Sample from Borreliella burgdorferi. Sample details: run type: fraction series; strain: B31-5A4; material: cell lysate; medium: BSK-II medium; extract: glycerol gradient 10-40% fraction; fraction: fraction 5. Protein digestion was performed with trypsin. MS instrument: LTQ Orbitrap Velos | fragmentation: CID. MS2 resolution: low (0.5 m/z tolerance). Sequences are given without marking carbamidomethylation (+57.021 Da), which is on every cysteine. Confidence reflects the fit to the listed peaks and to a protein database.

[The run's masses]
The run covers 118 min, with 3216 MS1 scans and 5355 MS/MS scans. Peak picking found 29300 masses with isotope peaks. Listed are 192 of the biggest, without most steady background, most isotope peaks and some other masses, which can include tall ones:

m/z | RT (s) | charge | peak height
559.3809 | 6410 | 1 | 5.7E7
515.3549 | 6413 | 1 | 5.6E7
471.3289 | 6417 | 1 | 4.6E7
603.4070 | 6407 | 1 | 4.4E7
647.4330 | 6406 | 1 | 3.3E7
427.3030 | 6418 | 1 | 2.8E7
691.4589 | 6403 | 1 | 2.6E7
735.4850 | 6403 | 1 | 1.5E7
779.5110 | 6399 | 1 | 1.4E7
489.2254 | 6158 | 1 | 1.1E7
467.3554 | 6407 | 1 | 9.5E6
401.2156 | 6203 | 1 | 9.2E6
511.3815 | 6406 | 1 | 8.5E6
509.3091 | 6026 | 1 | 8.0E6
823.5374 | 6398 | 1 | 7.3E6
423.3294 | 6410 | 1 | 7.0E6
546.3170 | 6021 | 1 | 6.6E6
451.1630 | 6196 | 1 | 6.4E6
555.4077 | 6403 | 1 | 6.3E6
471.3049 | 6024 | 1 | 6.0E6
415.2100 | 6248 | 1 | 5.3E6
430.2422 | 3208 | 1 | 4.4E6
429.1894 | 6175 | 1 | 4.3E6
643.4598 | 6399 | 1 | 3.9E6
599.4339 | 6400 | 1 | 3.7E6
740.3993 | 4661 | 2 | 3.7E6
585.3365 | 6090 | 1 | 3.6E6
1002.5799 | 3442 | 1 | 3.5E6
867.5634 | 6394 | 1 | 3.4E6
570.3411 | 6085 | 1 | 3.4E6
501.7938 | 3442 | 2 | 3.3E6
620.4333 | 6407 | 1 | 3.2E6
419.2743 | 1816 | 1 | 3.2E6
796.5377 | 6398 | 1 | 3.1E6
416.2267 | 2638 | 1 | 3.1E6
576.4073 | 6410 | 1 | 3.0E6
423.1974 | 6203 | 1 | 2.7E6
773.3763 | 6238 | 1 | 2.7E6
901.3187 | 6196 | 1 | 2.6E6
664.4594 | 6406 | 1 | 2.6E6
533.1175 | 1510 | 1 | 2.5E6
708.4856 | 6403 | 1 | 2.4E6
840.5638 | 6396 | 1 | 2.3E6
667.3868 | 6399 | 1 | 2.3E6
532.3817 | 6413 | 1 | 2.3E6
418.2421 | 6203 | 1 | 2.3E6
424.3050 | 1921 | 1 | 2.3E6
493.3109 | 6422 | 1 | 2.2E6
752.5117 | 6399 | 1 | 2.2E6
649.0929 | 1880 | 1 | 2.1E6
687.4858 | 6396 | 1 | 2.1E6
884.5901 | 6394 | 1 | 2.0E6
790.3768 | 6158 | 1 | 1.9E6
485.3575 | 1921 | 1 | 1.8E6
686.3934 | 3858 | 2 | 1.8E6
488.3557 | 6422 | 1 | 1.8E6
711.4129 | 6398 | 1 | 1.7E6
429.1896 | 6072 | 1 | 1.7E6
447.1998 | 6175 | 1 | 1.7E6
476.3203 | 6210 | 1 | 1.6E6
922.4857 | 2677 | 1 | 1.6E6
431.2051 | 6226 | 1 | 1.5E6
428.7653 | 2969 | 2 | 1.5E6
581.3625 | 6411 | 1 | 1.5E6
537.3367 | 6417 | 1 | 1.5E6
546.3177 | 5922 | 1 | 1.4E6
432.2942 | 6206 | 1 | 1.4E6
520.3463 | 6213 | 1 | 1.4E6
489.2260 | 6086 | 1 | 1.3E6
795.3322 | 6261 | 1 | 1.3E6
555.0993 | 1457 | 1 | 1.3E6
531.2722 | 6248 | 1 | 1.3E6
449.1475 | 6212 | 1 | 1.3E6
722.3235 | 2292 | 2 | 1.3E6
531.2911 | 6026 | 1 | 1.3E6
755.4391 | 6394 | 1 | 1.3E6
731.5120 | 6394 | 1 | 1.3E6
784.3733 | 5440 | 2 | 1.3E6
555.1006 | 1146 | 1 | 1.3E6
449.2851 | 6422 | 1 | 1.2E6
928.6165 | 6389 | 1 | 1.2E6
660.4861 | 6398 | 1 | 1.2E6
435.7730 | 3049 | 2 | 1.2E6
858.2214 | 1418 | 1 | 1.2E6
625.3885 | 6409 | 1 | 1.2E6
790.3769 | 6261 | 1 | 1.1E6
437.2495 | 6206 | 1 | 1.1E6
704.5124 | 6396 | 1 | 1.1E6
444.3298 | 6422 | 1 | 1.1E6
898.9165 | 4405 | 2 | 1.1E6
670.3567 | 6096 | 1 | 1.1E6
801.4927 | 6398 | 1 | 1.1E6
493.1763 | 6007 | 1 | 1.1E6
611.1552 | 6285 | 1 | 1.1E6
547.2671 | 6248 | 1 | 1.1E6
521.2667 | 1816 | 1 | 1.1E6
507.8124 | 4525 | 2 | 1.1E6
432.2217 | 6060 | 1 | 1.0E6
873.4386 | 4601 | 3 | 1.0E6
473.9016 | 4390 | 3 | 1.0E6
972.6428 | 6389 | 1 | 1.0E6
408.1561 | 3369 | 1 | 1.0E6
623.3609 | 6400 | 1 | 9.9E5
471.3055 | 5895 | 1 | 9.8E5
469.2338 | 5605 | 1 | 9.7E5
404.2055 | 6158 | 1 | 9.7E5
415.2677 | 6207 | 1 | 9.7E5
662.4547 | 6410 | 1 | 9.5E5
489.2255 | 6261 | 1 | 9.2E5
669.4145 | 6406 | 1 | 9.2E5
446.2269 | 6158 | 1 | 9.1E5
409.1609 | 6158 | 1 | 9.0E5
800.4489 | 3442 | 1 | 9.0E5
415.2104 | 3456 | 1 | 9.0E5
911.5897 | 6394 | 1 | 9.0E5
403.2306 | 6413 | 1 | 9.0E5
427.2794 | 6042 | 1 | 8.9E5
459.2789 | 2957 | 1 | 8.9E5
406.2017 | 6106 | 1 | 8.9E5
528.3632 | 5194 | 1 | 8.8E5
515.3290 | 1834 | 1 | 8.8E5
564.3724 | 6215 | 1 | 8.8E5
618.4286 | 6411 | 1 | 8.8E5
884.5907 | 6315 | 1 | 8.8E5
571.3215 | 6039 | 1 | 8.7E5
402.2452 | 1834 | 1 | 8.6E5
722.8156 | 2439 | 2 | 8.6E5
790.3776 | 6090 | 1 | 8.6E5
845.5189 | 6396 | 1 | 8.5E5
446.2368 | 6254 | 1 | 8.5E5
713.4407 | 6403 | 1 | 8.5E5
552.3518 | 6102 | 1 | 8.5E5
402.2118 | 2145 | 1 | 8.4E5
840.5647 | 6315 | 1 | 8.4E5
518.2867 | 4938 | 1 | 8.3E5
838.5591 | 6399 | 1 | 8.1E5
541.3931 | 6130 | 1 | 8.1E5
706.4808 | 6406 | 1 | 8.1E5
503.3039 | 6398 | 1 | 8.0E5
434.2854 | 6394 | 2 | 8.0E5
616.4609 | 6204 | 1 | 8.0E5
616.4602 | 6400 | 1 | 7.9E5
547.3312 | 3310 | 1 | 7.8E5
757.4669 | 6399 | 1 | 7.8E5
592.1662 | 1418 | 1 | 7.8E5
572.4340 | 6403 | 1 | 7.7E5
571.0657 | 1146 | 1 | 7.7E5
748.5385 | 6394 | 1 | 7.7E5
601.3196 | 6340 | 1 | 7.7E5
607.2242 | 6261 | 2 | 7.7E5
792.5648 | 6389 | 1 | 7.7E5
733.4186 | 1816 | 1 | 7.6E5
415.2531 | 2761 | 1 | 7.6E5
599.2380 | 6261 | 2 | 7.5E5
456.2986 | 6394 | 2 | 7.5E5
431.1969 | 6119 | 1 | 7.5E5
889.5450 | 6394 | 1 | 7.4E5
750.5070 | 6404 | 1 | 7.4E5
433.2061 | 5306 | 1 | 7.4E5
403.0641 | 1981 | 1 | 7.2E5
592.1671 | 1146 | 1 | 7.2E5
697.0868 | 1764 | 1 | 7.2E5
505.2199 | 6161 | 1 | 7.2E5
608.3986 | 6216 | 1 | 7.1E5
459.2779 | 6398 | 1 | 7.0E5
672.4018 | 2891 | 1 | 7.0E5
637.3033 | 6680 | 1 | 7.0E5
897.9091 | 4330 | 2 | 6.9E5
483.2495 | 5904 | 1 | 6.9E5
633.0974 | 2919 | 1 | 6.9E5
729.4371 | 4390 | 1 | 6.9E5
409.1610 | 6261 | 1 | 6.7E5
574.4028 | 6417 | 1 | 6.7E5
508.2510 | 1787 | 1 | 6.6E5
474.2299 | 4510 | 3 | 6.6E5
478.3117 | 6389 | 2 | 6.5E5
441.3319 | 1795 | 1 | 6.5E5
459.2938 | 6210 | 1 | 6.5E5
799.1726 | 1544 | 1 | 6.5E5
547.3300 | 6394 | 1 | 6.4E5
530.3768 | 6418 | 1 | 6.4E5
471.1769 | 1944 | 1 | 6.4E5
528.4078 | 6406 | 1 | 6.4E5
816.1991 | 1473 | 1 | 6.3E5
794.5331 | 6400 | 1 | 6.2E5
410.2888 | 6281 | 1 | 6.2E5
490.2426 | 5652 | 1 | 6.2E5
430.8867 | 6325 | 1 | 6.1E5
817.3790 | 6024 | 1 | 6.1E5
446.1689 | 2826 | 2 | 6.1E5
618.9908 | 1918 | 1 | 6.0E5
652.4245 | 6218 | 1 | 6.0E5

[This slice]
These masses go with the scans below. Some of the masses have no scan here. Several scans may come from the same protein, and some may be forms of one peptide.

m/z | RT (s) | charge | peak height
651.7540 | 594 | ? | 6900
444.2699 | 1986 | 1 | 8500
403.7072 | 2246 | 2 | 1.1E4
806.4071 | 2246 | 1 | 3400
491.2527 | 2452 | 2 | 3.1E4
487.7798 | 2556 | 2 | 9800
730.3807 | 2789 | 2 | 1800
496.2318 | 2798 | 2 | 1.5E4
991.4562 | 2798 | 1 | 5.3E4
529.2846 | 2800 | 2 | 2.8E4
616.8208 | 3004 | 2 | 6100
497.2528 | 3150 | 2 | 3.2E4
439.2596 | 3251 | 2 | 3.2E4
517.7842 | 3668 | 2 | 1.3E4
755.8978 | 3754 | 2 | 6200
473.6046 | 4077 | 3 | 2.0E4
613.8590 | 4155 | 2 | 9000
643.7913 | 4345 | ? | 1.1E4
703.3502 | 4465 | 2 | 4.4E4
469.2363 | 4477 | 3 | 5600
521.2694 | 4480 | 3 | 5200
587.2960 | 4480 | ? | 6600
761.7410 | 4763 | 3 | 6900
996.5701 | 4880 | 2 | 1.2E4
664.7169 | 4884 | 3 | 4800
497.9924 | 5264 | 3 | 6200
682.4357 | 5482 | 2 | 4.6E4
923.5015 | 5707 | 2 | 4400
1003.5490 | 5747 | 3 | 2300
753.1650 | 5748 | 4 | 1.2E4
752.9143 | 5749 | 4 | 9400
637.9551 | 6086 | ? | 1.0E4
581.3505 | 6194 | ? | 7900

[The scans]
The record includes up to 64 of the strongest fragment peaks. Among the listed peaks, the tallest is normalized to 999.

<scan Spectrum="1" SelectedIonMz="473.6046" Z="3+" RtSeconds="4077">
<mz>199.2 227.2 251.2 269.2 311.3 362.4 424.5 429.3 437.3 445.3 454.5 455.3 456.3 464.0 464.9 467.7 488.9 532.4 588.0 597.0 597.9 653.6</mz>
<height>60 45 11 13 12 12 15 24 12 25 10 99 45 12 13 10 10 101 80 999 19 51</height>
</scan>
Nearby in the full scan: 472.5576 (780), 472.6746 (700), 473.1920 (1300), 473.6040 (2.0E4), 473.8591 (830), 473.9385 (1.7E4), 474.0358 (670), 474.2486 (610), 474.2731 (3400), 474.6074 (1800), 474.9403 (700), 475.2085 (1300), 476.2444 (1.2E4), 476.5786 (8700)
Call: LIESEAVFNIKR - probable, 90%
Ion assignments: {"199.2": "a_2+", "227.2": "b_2+", "445.3": "b_8++", "532.4": "y_9++", "588.0": "y_10-H2O++", "597.0": "y_10++", "653.6": "y_11++"}

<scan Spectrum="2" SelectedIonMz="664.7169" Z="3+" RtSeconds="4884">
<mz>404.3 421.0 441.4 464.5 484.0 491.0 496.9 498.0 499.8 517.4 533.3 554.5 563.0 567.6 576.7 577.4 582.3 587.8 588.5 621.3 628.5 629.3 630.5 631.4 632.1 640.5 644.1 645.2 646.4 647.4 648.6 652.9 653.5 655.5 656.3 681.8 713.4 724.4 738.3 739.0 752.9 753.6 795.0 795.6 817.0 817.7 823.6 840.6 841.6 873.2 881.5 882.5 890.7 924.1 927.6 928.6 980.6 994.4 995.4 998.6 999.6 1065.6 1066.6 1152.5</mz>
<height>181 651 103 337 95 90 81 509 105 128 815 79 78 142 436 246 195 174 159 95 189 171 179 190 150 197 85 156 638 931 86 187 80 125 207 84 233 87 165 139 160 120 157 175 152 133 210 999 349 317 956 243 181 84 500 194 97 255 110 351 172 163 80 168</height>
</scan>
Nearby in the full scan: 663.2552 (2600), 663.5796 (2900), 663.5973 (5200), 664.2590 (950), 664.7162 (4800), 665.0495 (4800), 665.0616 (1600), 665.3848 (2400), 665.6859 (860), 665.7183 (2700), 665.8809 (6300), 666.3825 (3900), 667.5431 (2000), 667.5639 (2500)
Call: VIEQGGEPAIASPILIGVTK - probable, 90%
Ion assignments: {"404.3": "y_4+", "421.0": "y_8++", "464.5": "y_9++", "498.0": "b_10++", "499.8": "y_10++", "517.4": "y_5+", "533.3": "b_11++", "576.7": "b_12++", "630.5": "y_6+", "640.5": "y_13++", "713.4": "b_7+", "795.0": "b_16++", "823.6": "b_17++ or y_8-NH3+", "840.6": "y_8+", "841.6": "y_8+ M+1", "873.2": "b_18++", "881.5": "b_9+", "882.5": "b_9+ M+1", "890.7": "y_18++", "927.6": "y_9+", "928.6": "y_9+ M+1", "994.4": "b_10+", "995.4": "b_10+ M+1", "998.6": "y_10+", "999.6": "y_10+ M+1", "1065.6": "b_11+", "1066.6": "b_11+ M+1", "1152.5": "b_12+"}

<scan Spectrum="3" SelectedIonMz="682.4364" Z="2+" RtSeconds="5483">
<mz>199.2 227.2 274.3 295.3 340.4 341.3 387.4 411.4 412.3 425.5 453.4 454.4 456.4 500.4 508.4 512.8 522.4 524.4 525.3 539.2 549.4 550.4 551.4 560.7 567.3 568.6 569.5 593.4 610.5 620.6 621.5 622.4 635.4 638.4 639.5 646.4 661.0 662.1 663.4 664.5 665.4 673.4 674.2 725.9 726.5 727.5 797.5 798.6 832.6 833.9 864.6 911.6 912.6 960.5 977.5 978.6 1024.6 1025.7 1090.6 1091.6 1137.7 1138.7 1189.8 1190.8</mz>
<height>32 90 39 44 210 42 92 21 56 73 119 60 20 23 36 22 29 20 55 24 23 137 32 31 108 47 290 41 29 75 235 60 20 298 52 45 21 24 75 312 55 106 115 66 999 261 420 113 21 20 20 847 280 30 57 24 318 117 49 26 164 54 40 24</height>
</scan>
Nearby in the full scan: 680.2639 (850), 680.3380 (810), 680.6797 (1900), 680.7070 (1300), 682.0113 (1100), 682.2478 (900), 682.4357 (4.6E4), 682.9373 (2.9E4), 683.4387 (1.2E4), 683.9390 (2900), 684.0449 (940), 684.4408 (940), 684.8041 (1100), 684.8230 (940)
Call: LLLLNAPEIIVR - secure, 99%
Ion assignments: {"199.2": "a_2+", "227.2": "b_2+", "274.3": "y_2+", "340.4": "b_3+", "387.4": "y_3+", "425.5": "a_4+", "453.4": "b_4+", "500.4": "y_4+", "549.4": "b_5-H2O+", "550.4": "b_5-NH3+", "551.4": "b_5-NH3+ M+1", "567.3": "b_5+", "569.5": "y_10++", "610.5": "a_6+", "621.5": "b_6-NH3+", "622.4": "b_6-NH3+ M+1", "638.4": "b_6+", "639.5": "b_6+ M+1", "673.4": "precursor-H2O++", "726.5": "y_6+", "727.5": "y_6+ M+1", "797.5": "y_7+", "798.6": "y_7+ M+1", "864.6": "b_8+", "911.6": "y_8+", "912.6": "y_8+ M+1", "1024.6": "y_9+", "1025.7": "y_9+ M+1", "1090.6": "b_10+", "1091.6": "b_10+ M+1", "1137.7": "y_10+", "1138.7": "y_10+ M+1", "1189.8": "b_11+", "1190.8": "b_11+ M+1"}

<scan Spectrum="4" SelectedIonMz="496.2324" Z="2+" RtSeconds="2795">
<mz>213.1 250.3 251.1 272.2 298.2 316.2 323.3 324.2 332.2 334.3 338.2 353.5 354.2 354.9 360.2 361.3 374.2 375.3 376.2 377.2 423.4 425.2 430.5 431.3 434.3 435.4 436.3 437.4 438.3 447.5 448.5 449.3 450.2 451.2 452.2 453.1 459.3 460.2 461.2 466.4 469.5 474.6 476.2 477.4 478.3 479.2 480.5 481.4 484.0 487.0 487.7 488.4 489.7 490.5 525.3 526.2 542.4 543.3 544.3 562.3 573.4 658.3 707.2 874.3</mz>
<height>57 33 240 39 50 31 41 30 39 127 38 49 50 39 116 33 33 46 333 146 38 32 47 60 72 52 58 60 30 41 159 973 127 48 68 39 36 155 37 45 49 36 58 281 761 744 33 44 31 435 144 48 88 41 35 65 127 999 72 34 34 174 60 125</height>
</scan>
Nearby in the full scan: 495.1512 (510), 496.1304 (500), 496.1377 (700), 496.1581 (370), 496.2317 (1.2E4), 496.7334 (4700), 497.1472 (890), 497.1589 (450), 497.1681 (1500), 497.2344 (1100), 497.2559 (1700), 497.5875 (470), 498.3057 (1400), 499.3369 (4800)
Call: VSENIDSEV - secure, 99%
Ion assignments: {"298.2": "b_3-H2O+", "334.3": "y_3+", "431.3": "y_4-H2O+", "449.3": "y_4+", "450.2": "y_4+ M+1", "487.0": "precursor-H2O++", "525.3": "b_5-H2O+", "526.2": "b_5-NH3+", "543.3": "b_5+", "562.3": "y_5+", "658.3": "b_6+", "874.3": "b_8+"}

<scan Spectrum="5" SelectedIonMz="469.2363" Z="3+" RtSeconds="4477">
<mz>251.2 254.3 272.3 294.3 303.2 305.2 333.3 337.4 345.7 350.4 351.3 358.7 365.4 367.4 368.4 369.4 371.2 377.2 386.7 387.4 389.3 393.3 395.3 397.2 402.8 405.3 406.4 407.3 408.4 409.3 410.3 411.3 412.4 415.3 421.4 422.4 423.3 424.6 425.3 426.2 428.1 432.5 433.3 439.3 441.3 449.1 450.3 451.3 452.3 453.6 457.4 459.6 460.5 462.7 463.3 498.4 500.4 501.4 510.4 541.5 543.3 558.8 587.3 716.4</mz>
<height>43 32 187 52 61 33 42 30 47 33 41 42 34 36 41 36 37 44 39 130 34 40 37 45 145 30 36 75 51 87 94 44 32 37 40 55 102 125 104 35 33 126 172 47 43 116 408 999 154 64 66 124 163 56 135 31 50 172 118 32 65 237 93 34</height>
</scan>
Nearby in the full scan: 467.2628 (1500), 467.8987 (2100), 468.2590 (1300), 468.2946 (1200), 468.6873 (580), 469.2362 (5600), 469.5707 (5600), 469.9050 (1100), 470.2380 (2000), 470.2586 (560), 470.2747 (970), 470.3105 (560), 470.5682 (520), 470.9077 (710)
Call: ITDNVFESLDPR - probable, 90%
Ion assignments: {"272.3": "y_2+", "387.4": "y_3+", "410.3": "b_7++", "432.5": "y_7++", "463.3": "precursor-H2O+++", "500.4": "y_4+", "501.4": "b_9-H2O++", "510.4": "b_9++", "543.3": "b_5+", "558.8": "b_10-H2O++", "587.3": "y_5+", "716.4": "y_6+"}

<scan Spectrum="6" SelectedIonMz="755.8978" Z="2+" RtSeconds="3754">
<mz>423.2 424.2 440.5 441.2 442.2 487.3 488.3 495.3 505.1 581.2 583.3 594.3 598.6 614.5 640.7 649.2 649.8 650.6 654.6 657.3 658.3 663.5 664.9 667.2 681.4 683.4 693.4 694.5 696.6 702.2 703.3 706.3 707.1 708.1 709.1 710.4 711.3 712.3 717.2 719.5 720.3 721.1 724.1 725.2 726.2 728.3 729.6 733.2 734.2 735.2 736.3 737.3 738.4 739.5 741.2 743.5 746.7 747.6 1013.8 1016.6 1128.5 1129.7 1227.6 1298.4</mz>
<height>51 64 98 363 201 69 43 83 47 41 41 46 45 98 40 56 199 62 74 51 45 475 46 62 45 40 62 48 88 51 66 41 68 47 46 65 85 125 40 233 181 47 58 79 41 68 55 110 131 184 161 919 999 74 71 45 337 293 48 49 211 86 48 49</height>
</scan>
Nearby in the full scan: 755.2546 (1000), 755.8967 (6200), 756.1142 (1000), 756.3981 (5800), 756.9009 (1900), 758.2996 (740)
Call: IVAVGDTNFVYGQK - secure, 99%
Ion assignments: {"440.5": "b_5+", "495.3": "y_4+", "594.3": "y_5+", "614.5": "y_11++", "649.8": "y_12++", "741.2": "y_6+", "746.7": "precursor-H2O++", "1016.6": "b_10+", "1128.5": "y_10+", "1129.7": "y_10+ M+1", "1227.6": "y_11+"}

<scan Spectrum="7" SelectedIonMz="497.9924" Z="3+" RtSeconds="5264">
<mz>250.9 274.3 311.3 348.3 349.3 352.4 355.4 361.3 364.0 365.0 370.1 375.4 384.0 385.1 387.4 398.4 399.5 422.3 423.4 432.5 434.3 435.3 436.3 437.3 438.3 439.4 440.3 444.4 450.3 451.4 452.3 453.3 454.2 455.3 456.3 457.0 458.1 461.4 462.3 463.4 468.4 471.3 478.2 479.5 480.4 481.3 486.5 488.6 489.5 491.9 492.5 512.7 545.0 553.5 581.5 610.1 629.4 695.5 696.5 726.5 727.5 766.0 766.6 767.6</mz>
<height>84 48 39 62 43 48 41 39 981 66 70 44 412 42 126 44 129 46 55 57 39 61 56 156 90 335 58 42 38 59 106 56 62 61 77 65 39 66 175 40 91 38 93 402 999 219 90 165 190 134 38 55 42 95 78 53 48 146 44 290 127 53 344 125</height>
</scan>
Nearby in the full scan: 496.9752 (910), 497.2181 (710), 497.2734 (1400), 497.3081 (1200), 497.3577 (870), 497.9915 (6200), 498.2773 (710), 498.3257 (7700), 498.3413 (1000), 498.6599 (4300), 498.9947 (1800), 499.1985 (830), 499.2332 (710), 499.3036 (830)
Relative to scan 3, this peptide measures about 128.10 Da heavier. Recurring here: that scan's y_2+, y_3+ and y_6+. Shifted by that mass: that scan's b_3+ to 468.4 (b_4+ here), b_4+ to 581.5 (b_5+ here), b_5+ to 695.5 (b_6+ here), b_6+ to 766.6 (b_7+ here).
Call: KLLLLNAPEIIVR - secure, 99%
Ion assignments: {"250.9": "y_4++", "274.3": "y_2+", "364.0": "y_6++", "384.0": "b_7++", "387.4": "y_3+", "399.5": "y_7++", "456.3": "y_8++", "468.4": "b_4+", "553.5": "b_10++ or a_5+", "581.5": "b_5+", "629.4": "y_5+", "695.5": "b_6+", "696.5": "b_6+ M+1", "726.5": "y_6+", "727.5": "y_6+ M+1", "766.6": "b_7+", "767.6": "b_7+ M+1"}

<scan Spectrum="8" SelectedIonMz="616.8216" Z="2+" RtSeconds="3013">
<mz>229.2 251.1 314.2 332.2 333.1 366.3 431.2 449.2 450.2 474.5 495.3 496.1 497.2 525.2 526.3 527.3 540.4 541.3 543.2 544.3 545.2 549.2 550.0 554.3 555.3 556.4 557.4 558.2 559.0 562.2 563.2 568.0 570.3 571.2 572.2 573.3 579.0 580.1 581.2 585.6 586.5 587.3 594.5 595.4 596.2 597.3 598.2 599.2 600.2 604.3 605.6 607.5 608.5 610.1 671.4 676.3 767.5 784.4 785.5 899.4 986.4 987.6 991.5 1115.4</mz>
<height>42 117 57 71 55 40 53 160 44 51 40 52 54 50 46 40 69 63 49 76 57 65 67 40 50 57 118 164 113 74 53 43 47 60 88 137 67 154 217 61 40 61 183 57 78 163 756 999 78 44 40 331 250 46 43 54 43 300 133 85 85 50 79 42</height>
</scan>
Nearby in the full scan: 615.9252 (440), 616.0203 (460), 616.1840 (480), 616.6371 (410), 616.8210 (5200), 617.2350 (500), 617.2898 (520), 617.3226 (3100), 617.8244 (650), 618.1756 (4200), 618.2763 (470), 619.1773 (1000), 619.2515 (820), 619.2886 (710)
Relative to scan 4, the neutral mass is about 241.18 Da heavier. Recurring here: that scan's y_4+ and y_5+. Moved by the same mass: scan 4's b_5+ to 784.4 (b_7+ here), b_6+ to 899.4 (b_8+ here), b_8+ to 1115.4 (b_10+ here).
Call: IKVSENIDSEV - secure, 99%
Ion assignments: {"431.2": "y_4-H2O+", "449.2": "y_4+", "450.2": "y_4+ M+1", "540.4": "b_5-NH3+", "544.3": "y_5-H2O+", "557.4": "b_5+", "558.2": "b_10++", "562.2": "y_5+", "607.5": "precursor-H2O++", "671.4": "b_6+", "676.3": "y_6+", "767.5": "b_7-NH3+", "784.4": "b_7+", "785.5": "b_7+ M+1", "899.4": "b_8+", "986.4": "b_9+", "987.6": "b_9+ M+1", "991.5": "y_9+", "1115.4": "b_10+"}

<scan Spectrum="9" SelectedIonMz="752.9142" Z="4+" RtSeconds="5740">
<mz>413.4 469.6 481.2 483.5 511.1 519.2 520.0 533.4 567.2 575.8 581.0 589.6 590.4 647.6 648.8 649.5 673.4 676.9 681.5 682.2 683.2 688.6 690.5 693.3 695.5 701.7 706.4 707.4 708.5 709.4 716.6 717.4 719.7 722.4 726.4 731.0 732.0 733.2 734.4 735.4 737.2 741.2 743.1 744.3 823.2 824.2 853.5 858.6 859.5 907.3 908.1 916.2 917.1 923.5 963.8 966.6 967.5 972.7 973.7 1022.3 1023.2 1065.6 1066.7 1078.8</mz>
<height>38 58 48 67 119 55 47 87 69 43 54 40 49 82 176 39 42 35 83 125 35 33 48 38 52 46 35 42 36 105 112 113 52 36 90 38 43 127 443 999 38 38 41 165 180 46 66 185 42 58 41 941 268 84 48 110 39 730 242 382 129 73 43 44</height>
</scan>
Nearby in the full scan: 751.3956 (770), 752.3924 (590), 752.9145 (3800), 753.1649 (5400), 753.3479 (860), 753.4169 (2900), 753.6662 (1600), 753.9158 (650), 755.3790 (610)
Call: IKNPITGEIVLDANEEISEAKIELLEK - probable, 90%
Ion assignments: {"511.1": "y_13+++", "533.4": "b_10++", "647.6": "b_12++", "648.8": "y_17+++", "706.4": "b_7-H2O+", "726.4": "y_6-H2O+", "744.3": "y_6+", "823.2": "y_14++", "853.5": "b_8+", "858.6": "y_15++", "916.2": "y_16++", "923.5": "y_25+++", "966.6": "b_9+", "967.5": "b_9+ M+1", "972.7": "y_17++", "1022.3": "y_18++", "1065.6": "b_10+", "1066.7": "b_10+ M+1", "1078.8": "y_19++"}

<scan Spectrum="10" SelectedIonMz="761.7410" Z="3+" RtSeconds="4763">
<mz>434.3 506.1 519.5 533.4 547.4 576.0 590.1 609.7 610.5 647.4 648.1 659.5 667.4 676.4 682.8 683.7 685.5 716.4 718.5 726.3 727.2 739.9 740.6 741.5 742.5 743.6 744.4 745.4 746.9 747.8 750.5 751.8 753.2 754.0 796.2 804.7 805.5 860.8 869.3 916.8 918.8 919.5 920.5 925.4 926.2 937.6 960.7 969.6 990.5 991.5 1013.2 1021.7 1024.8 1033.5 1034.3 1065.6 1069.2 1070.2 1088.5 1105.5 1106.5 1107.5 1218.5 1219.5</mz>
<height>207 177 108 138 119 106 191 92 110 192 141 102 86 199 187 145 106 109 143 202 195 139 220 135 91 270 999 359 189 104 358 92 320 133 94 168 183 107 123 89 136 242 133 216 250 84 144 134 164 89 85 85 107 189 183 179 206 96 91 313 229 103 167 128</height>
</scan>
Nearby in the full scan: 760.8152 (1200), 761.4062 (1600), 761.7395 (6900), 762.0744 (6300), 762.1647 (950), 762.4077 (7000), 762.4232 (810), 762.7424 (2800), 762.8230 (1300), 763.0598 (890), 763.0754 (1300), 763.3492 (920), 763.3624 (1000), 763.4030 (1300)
Relative to scan 9, this peptide measures about 725.43 Da lighter. Shared peaks include scan 9's b_10+, b_10++ and b_12++.
Call: IKNPITGEIVLDANEEISEAK - secure, 99%
Ion assignments: {"434.3": "y_4+", "533.4": "b_10++", "547.4": "y_5+", "590.1": "b_11++", "647.4": "b_12++", "667.4": "b_6+", "676.4": "y_6+", "739.9": "b_14++", "804.7": "b_15++", "805.5": "y_7+", "869.3": "b_16++", "919.5": "y_8+", "920.5": "y_8+ M+1", "990.5": "y_9+", "991.5": "y_9+ M+1", "1021.7": "y_19++", "1065.6": "b_10+", "1069.2": "b_20++", "1105.5": "y_10+", "1106.5": "y_10+ M+1", "1218.5": "y_11+", "1219.5": "y_11+ M+1"}

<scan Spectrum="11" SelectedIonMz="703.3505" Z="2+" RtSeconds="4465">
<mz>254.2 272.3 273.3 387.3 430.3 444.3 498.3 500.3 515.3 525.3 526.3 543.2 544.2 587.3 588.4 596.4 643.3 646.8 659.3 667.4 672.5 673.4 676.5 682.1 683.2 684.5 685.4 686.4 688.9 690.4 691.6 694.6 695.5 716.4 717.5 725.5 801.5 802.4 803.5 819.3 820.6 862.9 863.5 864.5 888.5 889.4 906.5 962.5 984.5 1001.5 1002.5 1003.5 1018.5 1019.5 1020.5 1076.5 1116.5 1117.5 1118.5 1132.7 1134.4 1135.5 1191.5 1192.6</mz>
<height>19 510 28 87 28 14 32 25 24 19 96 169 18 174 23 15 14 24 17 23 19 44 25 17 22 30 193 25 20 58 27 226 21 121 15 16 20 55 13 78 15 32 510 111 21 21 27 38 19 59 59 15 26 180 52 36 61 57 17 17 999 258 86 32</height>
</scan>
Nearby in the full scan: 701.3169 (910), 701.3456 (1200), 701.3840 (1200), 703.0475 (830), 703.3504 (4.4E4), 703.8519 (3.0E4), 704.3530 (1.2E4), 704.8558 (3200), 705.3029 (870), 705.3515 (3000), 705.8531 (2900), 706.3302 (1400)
Same neutral mass as scan 5, at another charge and at about the same time. The peaks in common include scan 5's b_5+, y_2+, y_3+, y_4+, y_5+ and y_6+.
Call: ITDNVFESLDPR - secure, 99%
Ion assignments: {"272.3": "y_2+", "387.3": "y_3+", "500.3": "y_4+", "515.3": "a_5+", "526.3": "b_5-NH3+", "543.2": "b_5+", "544.2": "b_5+ M+1", "587.3": "y_5+", "588.4": "y_5+ M+1", "646.8": "y_11++", "673.4": "b_6-NH3+", "690.4": "b_6+", "694.6": "precursor-H2O++", "716.4": "y_6+", "717.5": "y_6+ M+1", "802.4": "b_7-NH3+", "803.5": "b_7-NH3+ M+1", "819.3": "b_7+", "863.5": "y_7+", "864.5": "y_7+ M+1", "888.5": "b_8-H2O+", "906.5": "b_8+", "962.5": "y_8+", "1001.5": "b_9-H2O+", "1019.5": "b_9+", "1020.5": "b_9+ M+1", "1076.5": "y_9+", "1116.5": "b_10-H2O+", "1134.4": "b_10+", "1135.5": "b_10+ M+1", "1191.5": "y_10+", "1192.6": "y_10+ M+1"}

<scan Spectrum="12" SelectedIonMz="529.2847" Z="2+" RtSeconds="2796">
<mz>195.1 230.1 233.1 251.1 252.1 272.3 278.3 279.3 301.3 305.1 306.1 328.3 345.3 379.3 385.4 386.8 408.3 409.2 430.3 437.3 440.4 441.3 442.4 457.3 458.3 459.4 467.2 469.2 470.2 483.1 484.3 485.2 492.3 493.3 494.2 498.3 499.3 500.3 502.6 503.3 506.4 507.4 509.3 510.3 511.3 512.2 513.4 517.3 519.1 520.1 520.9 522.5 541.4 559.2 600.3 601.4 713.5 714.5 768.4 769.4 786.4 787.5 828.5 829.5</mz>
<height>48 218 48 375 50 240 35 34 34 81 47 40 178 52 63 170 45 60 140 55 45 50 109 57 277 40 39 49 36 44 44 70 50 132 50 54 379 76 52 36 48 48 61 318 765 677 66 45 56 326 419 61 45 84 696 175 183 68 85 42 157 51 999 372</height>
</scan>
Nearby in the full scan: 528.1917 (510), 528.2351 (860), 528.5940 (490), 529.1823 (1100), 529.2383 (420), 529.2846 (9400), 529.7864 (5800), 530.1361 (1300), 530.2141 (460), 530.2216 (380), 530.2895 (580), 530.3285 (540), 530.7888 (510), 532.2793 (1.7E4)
Call: TQDITGGLPR - secure, 99%
Ion assignments: {"230.1": "b_2+", "272.3": "y_2+", "345.3": "b_3+", "385.4": "y_3+", "430.3": "a_4+", "441.3": "b_4-NH3+", "442.4": "y_4+", "458.3": "b_4+", "459.4": "b_4+ M+1", "499.3": "y_5+", "500.3": "y_5+ M+1", "520.1": "precursor-H2O++", "541.4": "b_5-H2O+", "559.2": "b_5+", "600.3": "y_6+", "601.4": "y_6+ M+1", "713.5": "y_7+", "714.5": "y_7+ M+1", "768.4": "b_8-H2O+", "786.4": "b_8+", "787.5": "b_8+ M+1", "828.5": "y_8+", "829.5": "y_8+ M+1"}

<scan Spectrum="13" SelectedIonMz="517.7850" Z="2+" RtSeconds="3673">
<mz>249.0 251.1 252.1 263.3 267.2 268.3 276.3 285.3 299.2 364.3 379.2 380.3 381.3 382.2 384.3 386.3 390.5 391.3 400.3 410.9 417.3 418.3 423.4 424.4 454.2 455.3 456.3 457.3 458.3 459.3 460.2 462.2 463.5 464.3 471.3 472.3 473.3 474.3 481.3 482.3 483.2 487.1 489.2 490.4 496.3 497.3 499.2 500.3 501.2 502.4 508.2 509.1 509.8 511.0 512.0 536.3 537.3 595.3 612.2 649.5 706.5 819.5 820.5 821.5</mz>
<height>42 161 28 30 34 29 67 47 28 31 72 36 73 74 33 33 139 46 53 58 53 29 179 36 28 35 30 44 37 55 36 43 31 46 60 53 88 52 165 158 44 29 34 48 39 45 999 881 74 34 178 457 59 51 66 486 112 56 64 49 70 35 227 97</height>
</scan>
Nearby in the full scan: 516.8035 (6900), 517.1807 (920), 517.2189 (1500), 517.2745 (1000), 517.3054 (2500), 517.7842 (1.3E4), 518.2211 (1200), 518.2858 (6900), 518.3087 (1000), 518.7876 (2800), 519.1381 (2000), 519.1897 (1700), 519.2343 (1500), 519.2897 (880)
Call: VDNGILFTR - secure, 99%
Ion assignments: {"276.3": "y_2+", "386.3": "b_4+", "423.4": "y_3+", "424.4": "y_3+ M+1", "481.3": "b_5-H2O+", "499.2": "b_5+", "509.1": "precursor-H2O++", "536.3": "y_4+", "537.3": "y_4+ M+1", "595.3": "b_6-NH3+", "649.5": "y_5+", "706.5": "y_6+", "820.5": "y_7+", "821.5": "y_7+ M+1"}

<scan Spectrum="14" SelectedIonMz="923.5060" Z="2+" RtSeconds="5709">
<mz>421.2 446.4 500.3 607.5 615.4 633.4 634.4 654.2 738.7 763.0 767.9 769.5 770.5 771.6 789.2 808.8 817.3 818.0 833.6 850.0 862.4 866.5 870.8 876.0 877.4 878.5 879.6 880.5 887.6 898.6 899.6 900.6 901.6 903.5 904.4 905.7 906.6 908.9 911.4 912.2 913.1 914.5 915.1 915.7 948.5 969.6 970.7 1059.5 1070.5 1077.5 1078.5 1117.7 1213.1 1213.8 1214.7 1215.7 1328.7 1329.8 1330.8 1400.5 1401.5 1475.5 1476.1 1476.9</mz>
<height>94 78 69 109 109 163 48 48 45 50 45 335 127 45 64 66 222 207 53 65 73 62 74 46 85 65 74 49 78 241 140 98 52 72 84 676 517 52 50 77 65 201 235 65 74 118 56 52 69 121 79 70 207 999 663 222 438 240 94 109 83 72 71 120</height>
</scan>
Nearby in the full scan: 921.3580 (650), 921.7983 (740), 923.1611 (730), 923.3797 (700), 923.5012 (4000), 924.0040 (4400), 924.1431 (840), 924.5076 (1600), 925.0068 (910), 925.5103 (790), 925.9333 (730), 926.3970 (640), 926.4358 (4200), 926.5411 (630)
Call: VIGTFDPFAEPIIAEVK - secure, 99%
Ion assignments: {"446.4": "y_4+", "500.3": "b_5-H2O+", "607.5": "y_11++", "615.4": "b_6-H2O+", "633.4": "b_6+", "634.4": "b_6+ M+1", "738.7": "y_13++", "769.5": "y_7+", "770.5": "y_7+ M+1", "817.3": "y_15++", "877.4": "b_8+", "898.6": "y_8+", "899.6": "y_8+ M+1", "914.5": "precursor-H2O++", "948.5": "b_9+", "969.6": "y_9+", "970.7": "y_9+ M+1", "1059.5": "b_10-H2O+", "1077.5": "b_10+", "1078.5": "b_10+ M+1", "1213.8": "y_11+", "1214.7": "y_11+ M+1", "1328.7": "y_12+", "1329.8": "y_12+ M+1"}

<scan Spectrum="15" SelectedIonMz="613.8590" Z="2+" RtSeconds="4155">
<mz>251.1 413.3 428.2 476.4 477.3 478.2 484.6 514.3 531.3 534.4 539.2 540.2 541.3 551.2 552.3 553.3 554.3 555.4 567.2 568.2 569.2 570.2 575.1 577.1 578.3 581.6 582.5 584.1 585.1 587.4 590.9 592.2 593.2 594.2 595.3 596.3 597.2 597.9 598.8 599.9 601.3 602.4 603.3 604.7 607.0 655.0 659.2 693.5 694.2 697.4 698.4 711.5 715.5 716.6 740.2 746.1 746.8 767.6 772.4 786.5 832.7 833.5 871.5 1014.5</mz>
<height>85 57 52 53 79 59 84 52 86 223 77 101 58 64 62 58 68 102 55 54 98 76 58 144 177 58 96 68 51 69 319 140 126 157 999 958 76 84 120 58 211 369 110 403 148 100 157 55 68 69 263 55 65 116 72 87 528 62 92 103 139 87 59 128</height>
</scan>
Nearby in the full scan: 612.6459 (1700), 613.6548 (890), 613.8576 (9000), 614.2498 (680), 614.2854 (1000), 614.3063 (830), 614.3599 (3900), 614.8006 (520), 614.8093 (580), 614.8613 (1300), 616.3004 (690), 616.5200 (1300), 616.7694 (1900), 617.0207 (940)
Call: LVDIAQDVVVR - probable, 90%
Ion assignments: {"413.3": "a_4+", "587.4": "y_5+", "604.7": "precursor-H2O++", "697.4": "y_6-H2O+", "698.4": "y_6-NH3+", "715.5": "y_6+", "786.5": "y_7+", "1014.5": "y_9+"}

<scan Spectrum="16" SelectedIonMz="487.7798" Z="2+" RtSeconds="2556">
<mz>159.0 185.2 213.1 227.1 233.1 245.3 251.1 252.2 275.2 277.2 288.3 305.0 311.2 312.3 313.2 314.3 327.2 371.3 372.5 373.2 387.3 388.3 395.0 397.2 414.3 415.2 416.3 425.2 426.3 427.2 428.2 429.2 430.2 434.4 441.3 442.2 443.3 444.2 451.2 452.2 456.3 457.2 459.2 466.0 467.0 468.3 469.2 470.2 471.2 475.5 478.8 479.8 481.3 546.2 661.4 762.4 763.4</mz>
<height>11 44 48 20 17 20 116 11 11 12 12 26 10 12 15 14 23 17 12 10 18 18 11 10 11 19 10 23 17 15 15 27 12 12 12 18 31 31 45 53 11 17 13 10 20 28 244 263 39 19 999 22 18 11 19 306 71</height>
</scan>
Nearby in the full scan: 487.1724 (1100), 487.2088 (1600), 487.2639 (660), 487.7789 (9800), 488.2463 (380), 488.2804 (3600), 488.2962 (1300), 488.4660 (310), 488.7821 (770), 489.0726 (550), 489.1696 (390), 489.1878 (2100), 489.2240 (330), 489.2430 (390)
Call: VLTDASIAGK - secure, 99%
Ion assignments: {"185.2": "a_2+", "213.1": "b_2+", "429.2": "b_4+", "478.8": "precursor-H2O++", "762.4": "y_8+", "763.4": "y_8+ M+1"}

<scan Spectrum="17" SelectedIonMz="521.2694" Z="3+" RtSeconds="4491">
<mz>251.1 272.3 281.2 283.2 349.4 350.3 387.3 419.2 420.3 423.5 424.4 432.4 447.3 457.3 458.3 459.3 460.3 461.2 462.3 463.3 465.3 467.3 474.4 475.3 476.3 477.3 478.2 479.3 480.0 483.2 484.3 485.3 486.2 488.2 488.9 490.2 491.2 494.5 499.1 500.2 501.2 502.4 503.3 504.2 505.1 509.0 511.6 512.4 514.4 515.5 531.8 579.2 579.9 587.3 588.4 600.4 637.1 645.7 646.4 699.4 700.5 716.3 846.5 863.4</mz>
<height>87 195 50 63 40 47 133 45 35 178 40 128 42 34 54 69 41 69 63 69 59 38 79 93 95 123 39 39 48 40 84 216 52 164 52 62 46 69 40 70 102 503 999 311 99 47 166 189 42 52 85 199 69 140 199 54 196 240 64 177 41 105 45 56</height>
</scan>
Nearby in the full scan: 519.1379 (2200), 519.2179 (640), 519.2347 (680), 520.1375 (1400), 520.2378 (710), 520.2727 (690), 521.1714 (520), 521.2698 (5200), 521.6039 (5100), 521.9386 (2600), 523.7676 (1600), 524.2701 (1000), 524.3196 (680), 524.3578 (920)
Relative to scan 5, this peptide measures about 156.10 Da heavier. The peaks in common include scan 5's y_2+, y_3+, y_4+, y_5+, y_6+ and y_7++. Shifted by that mass, divided by the ion's charge: that scan's b_5+ to 699.4 (b_6+ here), b_7++ to 488.2 (b_8++ here), b_9++ to 588.4 (b_10++ here).
Call: RITDNVFESLDPR - secure, 99%
Ion assignments: {"272.3": "y_2+", "387.3": "y_3+", "432.4": "y_7++", "488.2": "b_8++", "500.2": "y_4+", "531.8": "b_9++", "587.3": "y_5+", "588.4": "b_10++", "600.4": "b_5+", "637.1": "b_11-H2O++", "645.7": "b_11++", "699.4": "b_6+", "700.5": "b_6+ M+1", "716.3": "y_6+", "863.4": "y_7+"}

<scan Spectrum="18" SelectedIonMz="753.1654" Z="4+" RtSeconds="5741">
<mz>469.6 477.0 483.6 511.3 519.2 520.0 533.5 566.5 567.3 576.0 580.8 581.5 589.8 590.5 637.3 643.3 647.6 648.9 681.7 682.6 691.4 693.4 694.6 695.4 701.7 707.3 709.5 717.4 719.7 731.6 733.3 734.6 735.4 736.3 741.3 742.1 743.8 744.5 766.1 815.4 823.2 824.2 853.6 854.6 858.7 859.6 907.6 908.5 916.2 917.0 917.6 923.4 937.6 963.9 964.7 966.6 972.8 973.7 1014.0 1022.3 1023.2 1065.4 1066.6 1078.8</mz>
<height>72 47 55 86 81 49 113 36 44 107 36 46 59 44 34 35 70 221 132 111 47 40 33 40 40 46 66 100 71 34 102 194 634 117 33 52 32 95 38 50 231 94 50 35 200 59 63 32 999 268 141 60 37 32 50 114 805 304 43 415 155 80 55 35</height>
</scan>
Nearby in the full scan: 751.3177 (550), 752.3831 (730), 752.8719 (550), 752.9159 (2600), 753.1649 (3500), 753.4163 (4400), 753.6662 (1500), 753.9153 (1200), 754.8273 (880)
Call: IKNPITGEIVLDANEEISEAKIELLEK at M+1 - probable, 95%
Ion assignments: {"511.3": "y_13+++", "533.5": "b_10++", "566.5": "b_5+", "648.9": "y_17+++", "744.5": "y_6+", "766.1": "y_13++", "823.2": "y_14++", "853.6": "b_8+", "858.7": "y_15++", "916.2": "y_16++", "966.6": "b_9+", "972.8": "y_17++", "1022.3": "y_18++"}

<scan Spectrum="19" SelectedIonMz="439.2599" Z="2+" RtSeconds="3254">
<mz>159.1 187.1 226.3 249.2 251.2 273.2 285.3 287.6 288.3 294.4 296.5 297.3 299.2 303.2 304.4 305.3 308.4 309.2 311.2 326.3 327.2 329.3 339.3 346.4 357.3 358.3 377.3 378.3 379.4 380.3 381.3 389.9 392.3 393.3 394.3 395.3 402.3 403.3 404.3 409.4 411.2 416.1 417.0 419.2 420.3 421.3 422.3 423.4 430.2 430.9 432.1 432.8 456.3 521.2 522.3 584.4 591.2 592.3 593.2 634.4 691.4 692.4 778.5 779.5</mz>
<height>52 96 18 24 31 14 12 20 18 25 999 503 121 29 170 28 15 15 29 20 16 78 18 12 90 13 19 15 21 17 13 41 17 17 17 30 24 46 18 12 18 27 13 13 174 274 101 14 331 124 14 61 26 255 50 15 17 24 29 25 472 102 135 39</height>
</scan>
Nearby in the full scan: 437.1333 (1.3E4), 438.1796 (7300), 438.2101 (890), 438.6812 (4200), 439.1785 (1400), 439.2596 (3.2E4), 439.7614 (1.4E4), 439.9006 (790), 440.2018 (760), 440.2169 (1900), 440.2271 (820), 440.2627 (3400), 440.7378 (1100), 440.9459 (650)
Call: VSGIVQFK - secure, 99%
Ion assignments: {"159.1": "a_2+", "187.1": "b_2+", "357.3": "b_4+", "358.3": "b_4+ M+1", "389.9": "y_7++", "430.2": "precursor-H2O++", "456.3": "b_5+", "521.2": "y_4+", "522.3": "y_4+ M+1", "634.4": "y_5+", "691.4": "y_6+", "692.4": "y_6+ M+1", "778.5": "y_7+", "779.5": "y_7+ M+1"}

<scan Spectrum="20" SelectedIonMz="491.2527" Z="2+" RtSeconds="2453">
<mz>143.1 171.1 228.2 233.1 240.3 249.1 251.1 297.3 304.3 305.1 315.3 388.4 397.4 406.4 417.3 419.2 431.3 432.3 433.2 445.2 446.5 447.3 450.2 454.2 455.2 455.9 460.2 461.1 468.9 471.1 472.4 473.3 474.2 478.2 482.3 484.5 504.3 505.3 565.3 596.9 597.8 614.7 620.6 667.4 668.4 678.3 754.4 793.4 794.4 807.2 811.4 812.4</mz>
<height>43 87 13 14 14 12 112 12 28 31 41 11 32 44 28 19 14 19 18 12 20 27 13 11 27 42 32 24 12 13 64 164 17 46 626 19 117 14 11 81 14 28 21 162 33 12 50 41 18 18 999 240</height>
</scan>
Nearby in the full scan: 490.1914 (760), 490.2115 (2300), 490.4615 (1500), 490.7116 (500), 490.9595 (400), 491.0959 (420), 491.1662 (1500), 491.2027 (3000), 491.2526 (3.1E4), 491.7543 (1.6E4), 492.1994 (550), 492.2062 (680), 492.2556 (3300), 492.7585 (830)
Call: AVGSYSIER - secure, 99%
Ion assignments: {"143.1": "a_2+", "171.1": "b_2+", "304.3": "y_2+", "315.3": "b_4+", "406.4": "y_7++", "417.3": "y_3+", "455.9": "y_8++", "460.2": "b_5-H2O+", "478.2": "b_5+", "482.3": "precursor-H2O++", "504.3": "y_4+", "505.3": "y_4+ M+1", "667.4": "y_5+", "668.4": "y_5+ M+1", "754.4": "y_6+", "793.4": "y_7-H2O+", "794.4": "y_7-H2O+ M+1", "811.4": "y_7+", "812.4": "y_7+ M+1"}

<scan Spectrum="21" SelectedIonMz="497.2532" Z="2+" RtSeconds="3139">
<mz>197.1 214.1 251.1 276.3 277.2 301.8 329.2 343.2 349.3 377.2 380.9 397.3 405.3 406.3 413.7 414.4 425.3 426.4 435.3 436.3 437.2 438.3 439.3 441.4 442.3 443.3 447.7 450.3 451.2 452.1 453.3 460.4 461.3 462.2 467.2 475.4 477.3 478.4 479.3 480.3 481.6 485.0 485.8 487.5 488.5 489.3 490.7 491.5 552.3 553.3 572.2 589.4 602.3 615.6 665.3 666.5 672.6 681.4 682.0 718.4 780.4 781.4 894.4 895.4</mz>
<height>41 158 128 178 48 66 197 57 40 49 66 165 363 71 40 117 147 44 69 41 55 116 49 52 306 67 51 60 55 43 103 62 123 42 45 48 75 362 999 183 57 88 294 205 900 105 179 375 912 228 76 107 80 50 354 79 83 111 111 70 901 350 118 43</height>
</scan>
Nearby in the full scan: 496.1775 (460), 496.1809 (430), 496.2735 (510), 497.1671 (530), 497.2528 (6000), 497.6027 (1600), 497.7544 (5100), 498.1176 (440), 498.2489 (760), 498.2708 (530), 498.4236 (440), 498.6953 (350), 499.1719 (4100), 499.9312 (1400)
Call: VNDLFETR - secure, 99%
Ion assignments: {"197.1": "b_2-NH3+", "214.1": "b_2+", "276.3": "y_2+", "329.2": "b_3+", "405.3": "y_3+", "406.3": "y_3+ M+1", "425.3": "b_4-NH3+", "426.4": "b_4-NH3+ M+1", "442.3": "b_4+", "443.3": "b_4+ M+1", "447.7": "y_7++", "488.5": "precursor-H2O++", "552.3": "y_4+", "553.3": "y_4+ M+1", "572.2": "b_5-NH3+", "589.4": "b_5+", "665.3": "y_5+", "666.5": "y_5+ M+1", "718.4": "b_6+", "780.4": "y_6+", "781.4": "y_6+ M+1", "894.4": "y_7+", "895.4": "y_7+ M+1"}

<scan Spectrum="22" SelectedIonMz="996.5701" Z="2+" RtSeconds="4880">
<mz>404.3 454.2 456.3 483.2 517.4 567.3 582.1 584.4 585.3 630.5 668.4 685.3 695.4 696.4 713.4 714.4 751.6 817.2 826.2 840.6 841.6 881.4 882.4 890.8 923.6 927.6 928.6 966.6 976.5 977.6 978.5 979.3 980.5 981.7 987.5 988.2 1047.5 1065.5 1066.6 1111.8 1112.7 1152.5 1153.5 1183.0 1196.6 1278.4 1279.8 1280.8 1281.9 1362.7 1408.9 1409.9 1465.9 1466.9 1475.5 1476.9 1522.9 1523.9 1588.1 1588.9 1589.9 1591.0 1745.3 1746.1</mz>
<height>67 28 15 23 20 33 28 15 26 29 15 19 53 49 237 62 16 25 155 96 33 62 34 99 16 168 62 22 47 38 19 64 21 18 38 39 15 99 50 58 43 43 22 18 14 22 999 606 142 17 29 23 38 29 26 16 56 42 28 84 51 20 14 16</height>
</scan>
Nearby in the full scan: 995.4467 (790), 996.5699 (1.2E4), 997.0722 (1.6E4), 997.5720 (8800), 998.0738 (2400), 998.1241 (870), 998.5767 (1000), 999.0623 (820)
Same neutral mass as scan 2, in a different charge state and at about the same time. The peaks in common include scan 2's b_9+, b_11+, y_4+, y_5+, y_6+, y_8+, y_9+ and y_18++.
Call: VIEQGGEPAIASPILIGVTK - secure, 99%
Ion assignments: {"404.3": "y_4+", "517.4": "y_5+", "567.3": "b_6-NH3+", "630.5": "y_6+", "695.4": "b_7-H2O+", "713.4": "b_7+", "714.4": "b_7+ M+1", "826.2": "y_17++", "840.6": "y_8+", "841.6": "y_8+ M+1", "881.4": "b_9+", "882.4": "b_9+ M+1", "890.8": "y_18++", "927.6": "y_9+", "928.6": "y_9+ M+1", "966.6": "a_10+", "976.5": "b_10-H2O+", "987.5": "precursor-H2O++", "1047.5": "b_11-H2O+", "1065.5": "b_11+", "1066.6": "b_11+ M+1", "1111.8": "y_11+", "1112.7": "y_11+ M+1", "1279.8": "y_13+", "1280.8": "y_13+ M+1", "1362.7": "b_14+", "1408.9": "y_14+", "1409.9": "y_14+ M+1", "1465.9": "y_15+", "1466.9": "y_15+ M+1", "1522.9": "y_16+", "1523.9": "y_16+ M+1", "1588.9": "b_16+", "1589.9": "b_16+ M+1"}

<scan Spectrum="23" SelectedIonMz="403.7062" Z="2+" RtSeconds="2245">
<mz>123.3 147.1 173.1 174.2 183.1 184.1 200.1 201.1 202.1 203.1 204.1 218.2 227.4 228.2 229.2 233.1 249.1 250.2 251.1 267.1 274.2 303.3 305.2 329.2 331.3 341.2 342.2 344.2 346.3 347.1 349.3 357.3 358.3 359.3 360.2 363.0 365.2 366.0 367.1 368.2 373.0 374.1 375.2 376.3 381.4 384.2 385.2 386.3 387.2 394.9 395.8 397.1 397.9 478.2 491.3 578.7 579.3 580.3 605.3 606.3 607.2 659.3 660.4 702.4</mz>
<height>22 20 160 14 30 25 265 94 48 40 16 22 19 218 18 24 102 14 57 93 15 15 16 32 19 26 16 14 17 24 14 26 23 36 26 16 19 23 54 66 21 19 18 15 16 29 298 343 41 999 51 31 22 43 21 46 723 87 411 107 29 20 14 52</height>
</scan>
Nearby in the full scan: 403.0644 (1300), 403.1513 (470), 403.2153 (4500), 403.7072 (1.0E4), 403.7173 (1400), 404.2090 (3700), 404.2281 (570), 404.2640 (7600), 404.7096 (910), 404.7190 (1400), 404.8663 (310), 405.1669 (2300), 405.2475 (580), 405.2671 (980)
Call: NLTEMAK - probable, 90%
Ion assignments: {"200.1": "a_2+ or y_2-H2O+", "218.2": "y_2+", "228.2": "b_2+", "329.2": "b_3+", "394.9": "precursor-H2O++", "478.2": "y_4+", "579.3": "y_5+", "580.3": "y_5+ M+1"}

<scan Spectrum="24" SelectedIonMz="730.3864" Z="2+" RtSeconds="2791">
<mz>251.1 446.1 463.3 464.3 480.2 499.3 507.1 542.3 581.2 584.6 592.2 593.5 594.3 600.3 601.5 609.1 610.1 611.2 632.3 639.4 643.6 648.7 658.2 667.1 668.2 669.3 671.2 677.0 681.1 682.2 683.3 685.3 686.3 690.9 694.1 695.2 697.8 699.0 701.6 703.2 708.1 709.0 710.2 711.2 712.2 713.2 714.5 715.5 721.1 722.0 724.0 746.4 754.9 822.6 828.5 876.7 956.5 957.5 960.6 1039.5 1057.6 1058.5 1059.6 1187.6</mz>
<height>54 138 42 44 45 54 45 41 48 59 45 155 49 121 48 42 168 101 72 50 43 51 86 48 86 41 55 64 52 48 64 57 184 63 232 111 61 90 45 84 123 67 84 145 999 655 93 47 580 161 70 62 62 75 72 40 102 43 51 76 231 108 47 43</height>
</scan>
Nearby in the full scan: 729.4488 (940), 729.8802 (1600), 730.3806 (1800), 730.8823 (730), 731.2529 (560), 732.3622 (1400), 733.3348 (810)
Call: GSEKTQDITGGLPR at M+1 - secure, 99%
Ion assignments: {"499.3": "y_5+", "593.5": "y_11++", "600.3": "y_6+", "601.5": "y_6+ M+1", "658.2": "y_12++", "721.1": "precursor-H2O++", "746.4": "b_7+", "828.5": "y_8+", "956.5": "y_9+", "957.5": "y_9+ M+1", "960.6": "b_9+", "1039.5": "y_10-H2O+", "1057.6": "y_10+", "1058.5": "y_10+ M+1", "1187.6": "b_12+"}

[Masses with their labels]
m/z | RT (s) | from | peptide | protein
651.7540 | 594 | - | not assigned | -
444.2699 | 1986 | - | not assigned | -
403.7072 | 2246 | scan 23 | NLTEMAK | rpoC
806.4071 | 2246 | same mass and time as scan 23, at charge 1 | NLTEMAK | rpoC
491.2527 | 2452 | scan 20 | AVGSYSIER | rpoC
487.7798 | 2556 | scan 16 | VLTDASIAGK | rpoC
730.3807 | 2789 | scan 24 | GSEKTQDITGGLPR at M+1 | rpoC
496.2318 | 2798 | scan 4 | VSENIDSEV | rpoC
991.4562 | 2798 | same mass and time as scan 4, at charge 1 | VSENIDSEV | rpoC
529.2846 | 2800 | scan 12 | TQDITGGLPR | rpoC
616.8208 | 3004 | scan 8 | IKVSENIDSEV | rpoC
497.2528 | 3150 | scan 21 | VNDLFETR | rpoC
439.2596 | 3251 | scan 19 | VSGIVQFK | rpoC
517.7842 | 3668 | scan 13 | VDNGILFTR | rpoC
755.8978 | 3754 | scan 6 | IVAVGDTNFVYGQK | rpoC
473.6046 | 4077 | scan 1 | LIESEAVFNIKR | rpoC
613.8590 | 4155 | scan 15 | LVDIAQDVVVR | rpoC
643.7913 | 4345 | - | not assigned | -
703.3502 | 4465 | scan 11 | ITDNVFESLDPR | rpoC
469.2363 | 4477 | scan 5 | ITDNVFESLDPR | rpoC
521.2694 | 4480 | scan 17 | RITDNVFESLDPR | rpoC
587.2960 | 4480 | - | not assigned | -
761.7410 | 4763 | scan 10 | IKNPITGEIVLDANEEISEAK | rpoC
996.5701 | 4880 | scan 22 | VIEQGGEPAIASPILIGVTK | rpoC
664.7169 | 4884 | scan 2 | VIEQGGEPAIASPILIGVTK | rpoC
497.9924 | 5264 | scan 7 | KLLLLNAPEIIVR | rpoC
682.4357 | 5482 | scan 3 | LLLLNAPEIIVR | rpoC
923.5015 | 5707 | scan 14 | VIGTFDPFAEPIIAEVK | rpoC
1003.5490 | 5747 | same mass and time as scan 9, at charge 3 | IKNPITGEIVLDANEEISEAKIELLEK | rpoC
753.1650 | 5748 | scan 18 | IKNPITGEIVLDANEEISEAKIELLEK at M+1 | rpoC
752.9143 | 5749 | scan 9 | IKNPITGEIVLDANEEISEAKIELLEK | rpoC
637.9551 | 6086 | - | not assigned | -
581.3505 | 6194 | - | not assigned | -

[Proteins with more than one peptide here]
- Scans 1, 2, 3, 4, 5, 6, 7, 8, 9, 10, 11, 12, 13, 14, 15, 16, 17, 18, 19, 20, 21, 22, 23 and 24: 21 peptides of DNA-directed RNA polymerase subunit beta' (rpoC, O51349). These scans cover residues 270-282, 374-385, 763-773, 802-837, 931-939, 1028-1044, 1072-1084, 1126-1147, 1151-1165, 1264-1277, 1290-1309, 1329-1338 and 1367-1377 of its 1377 residues.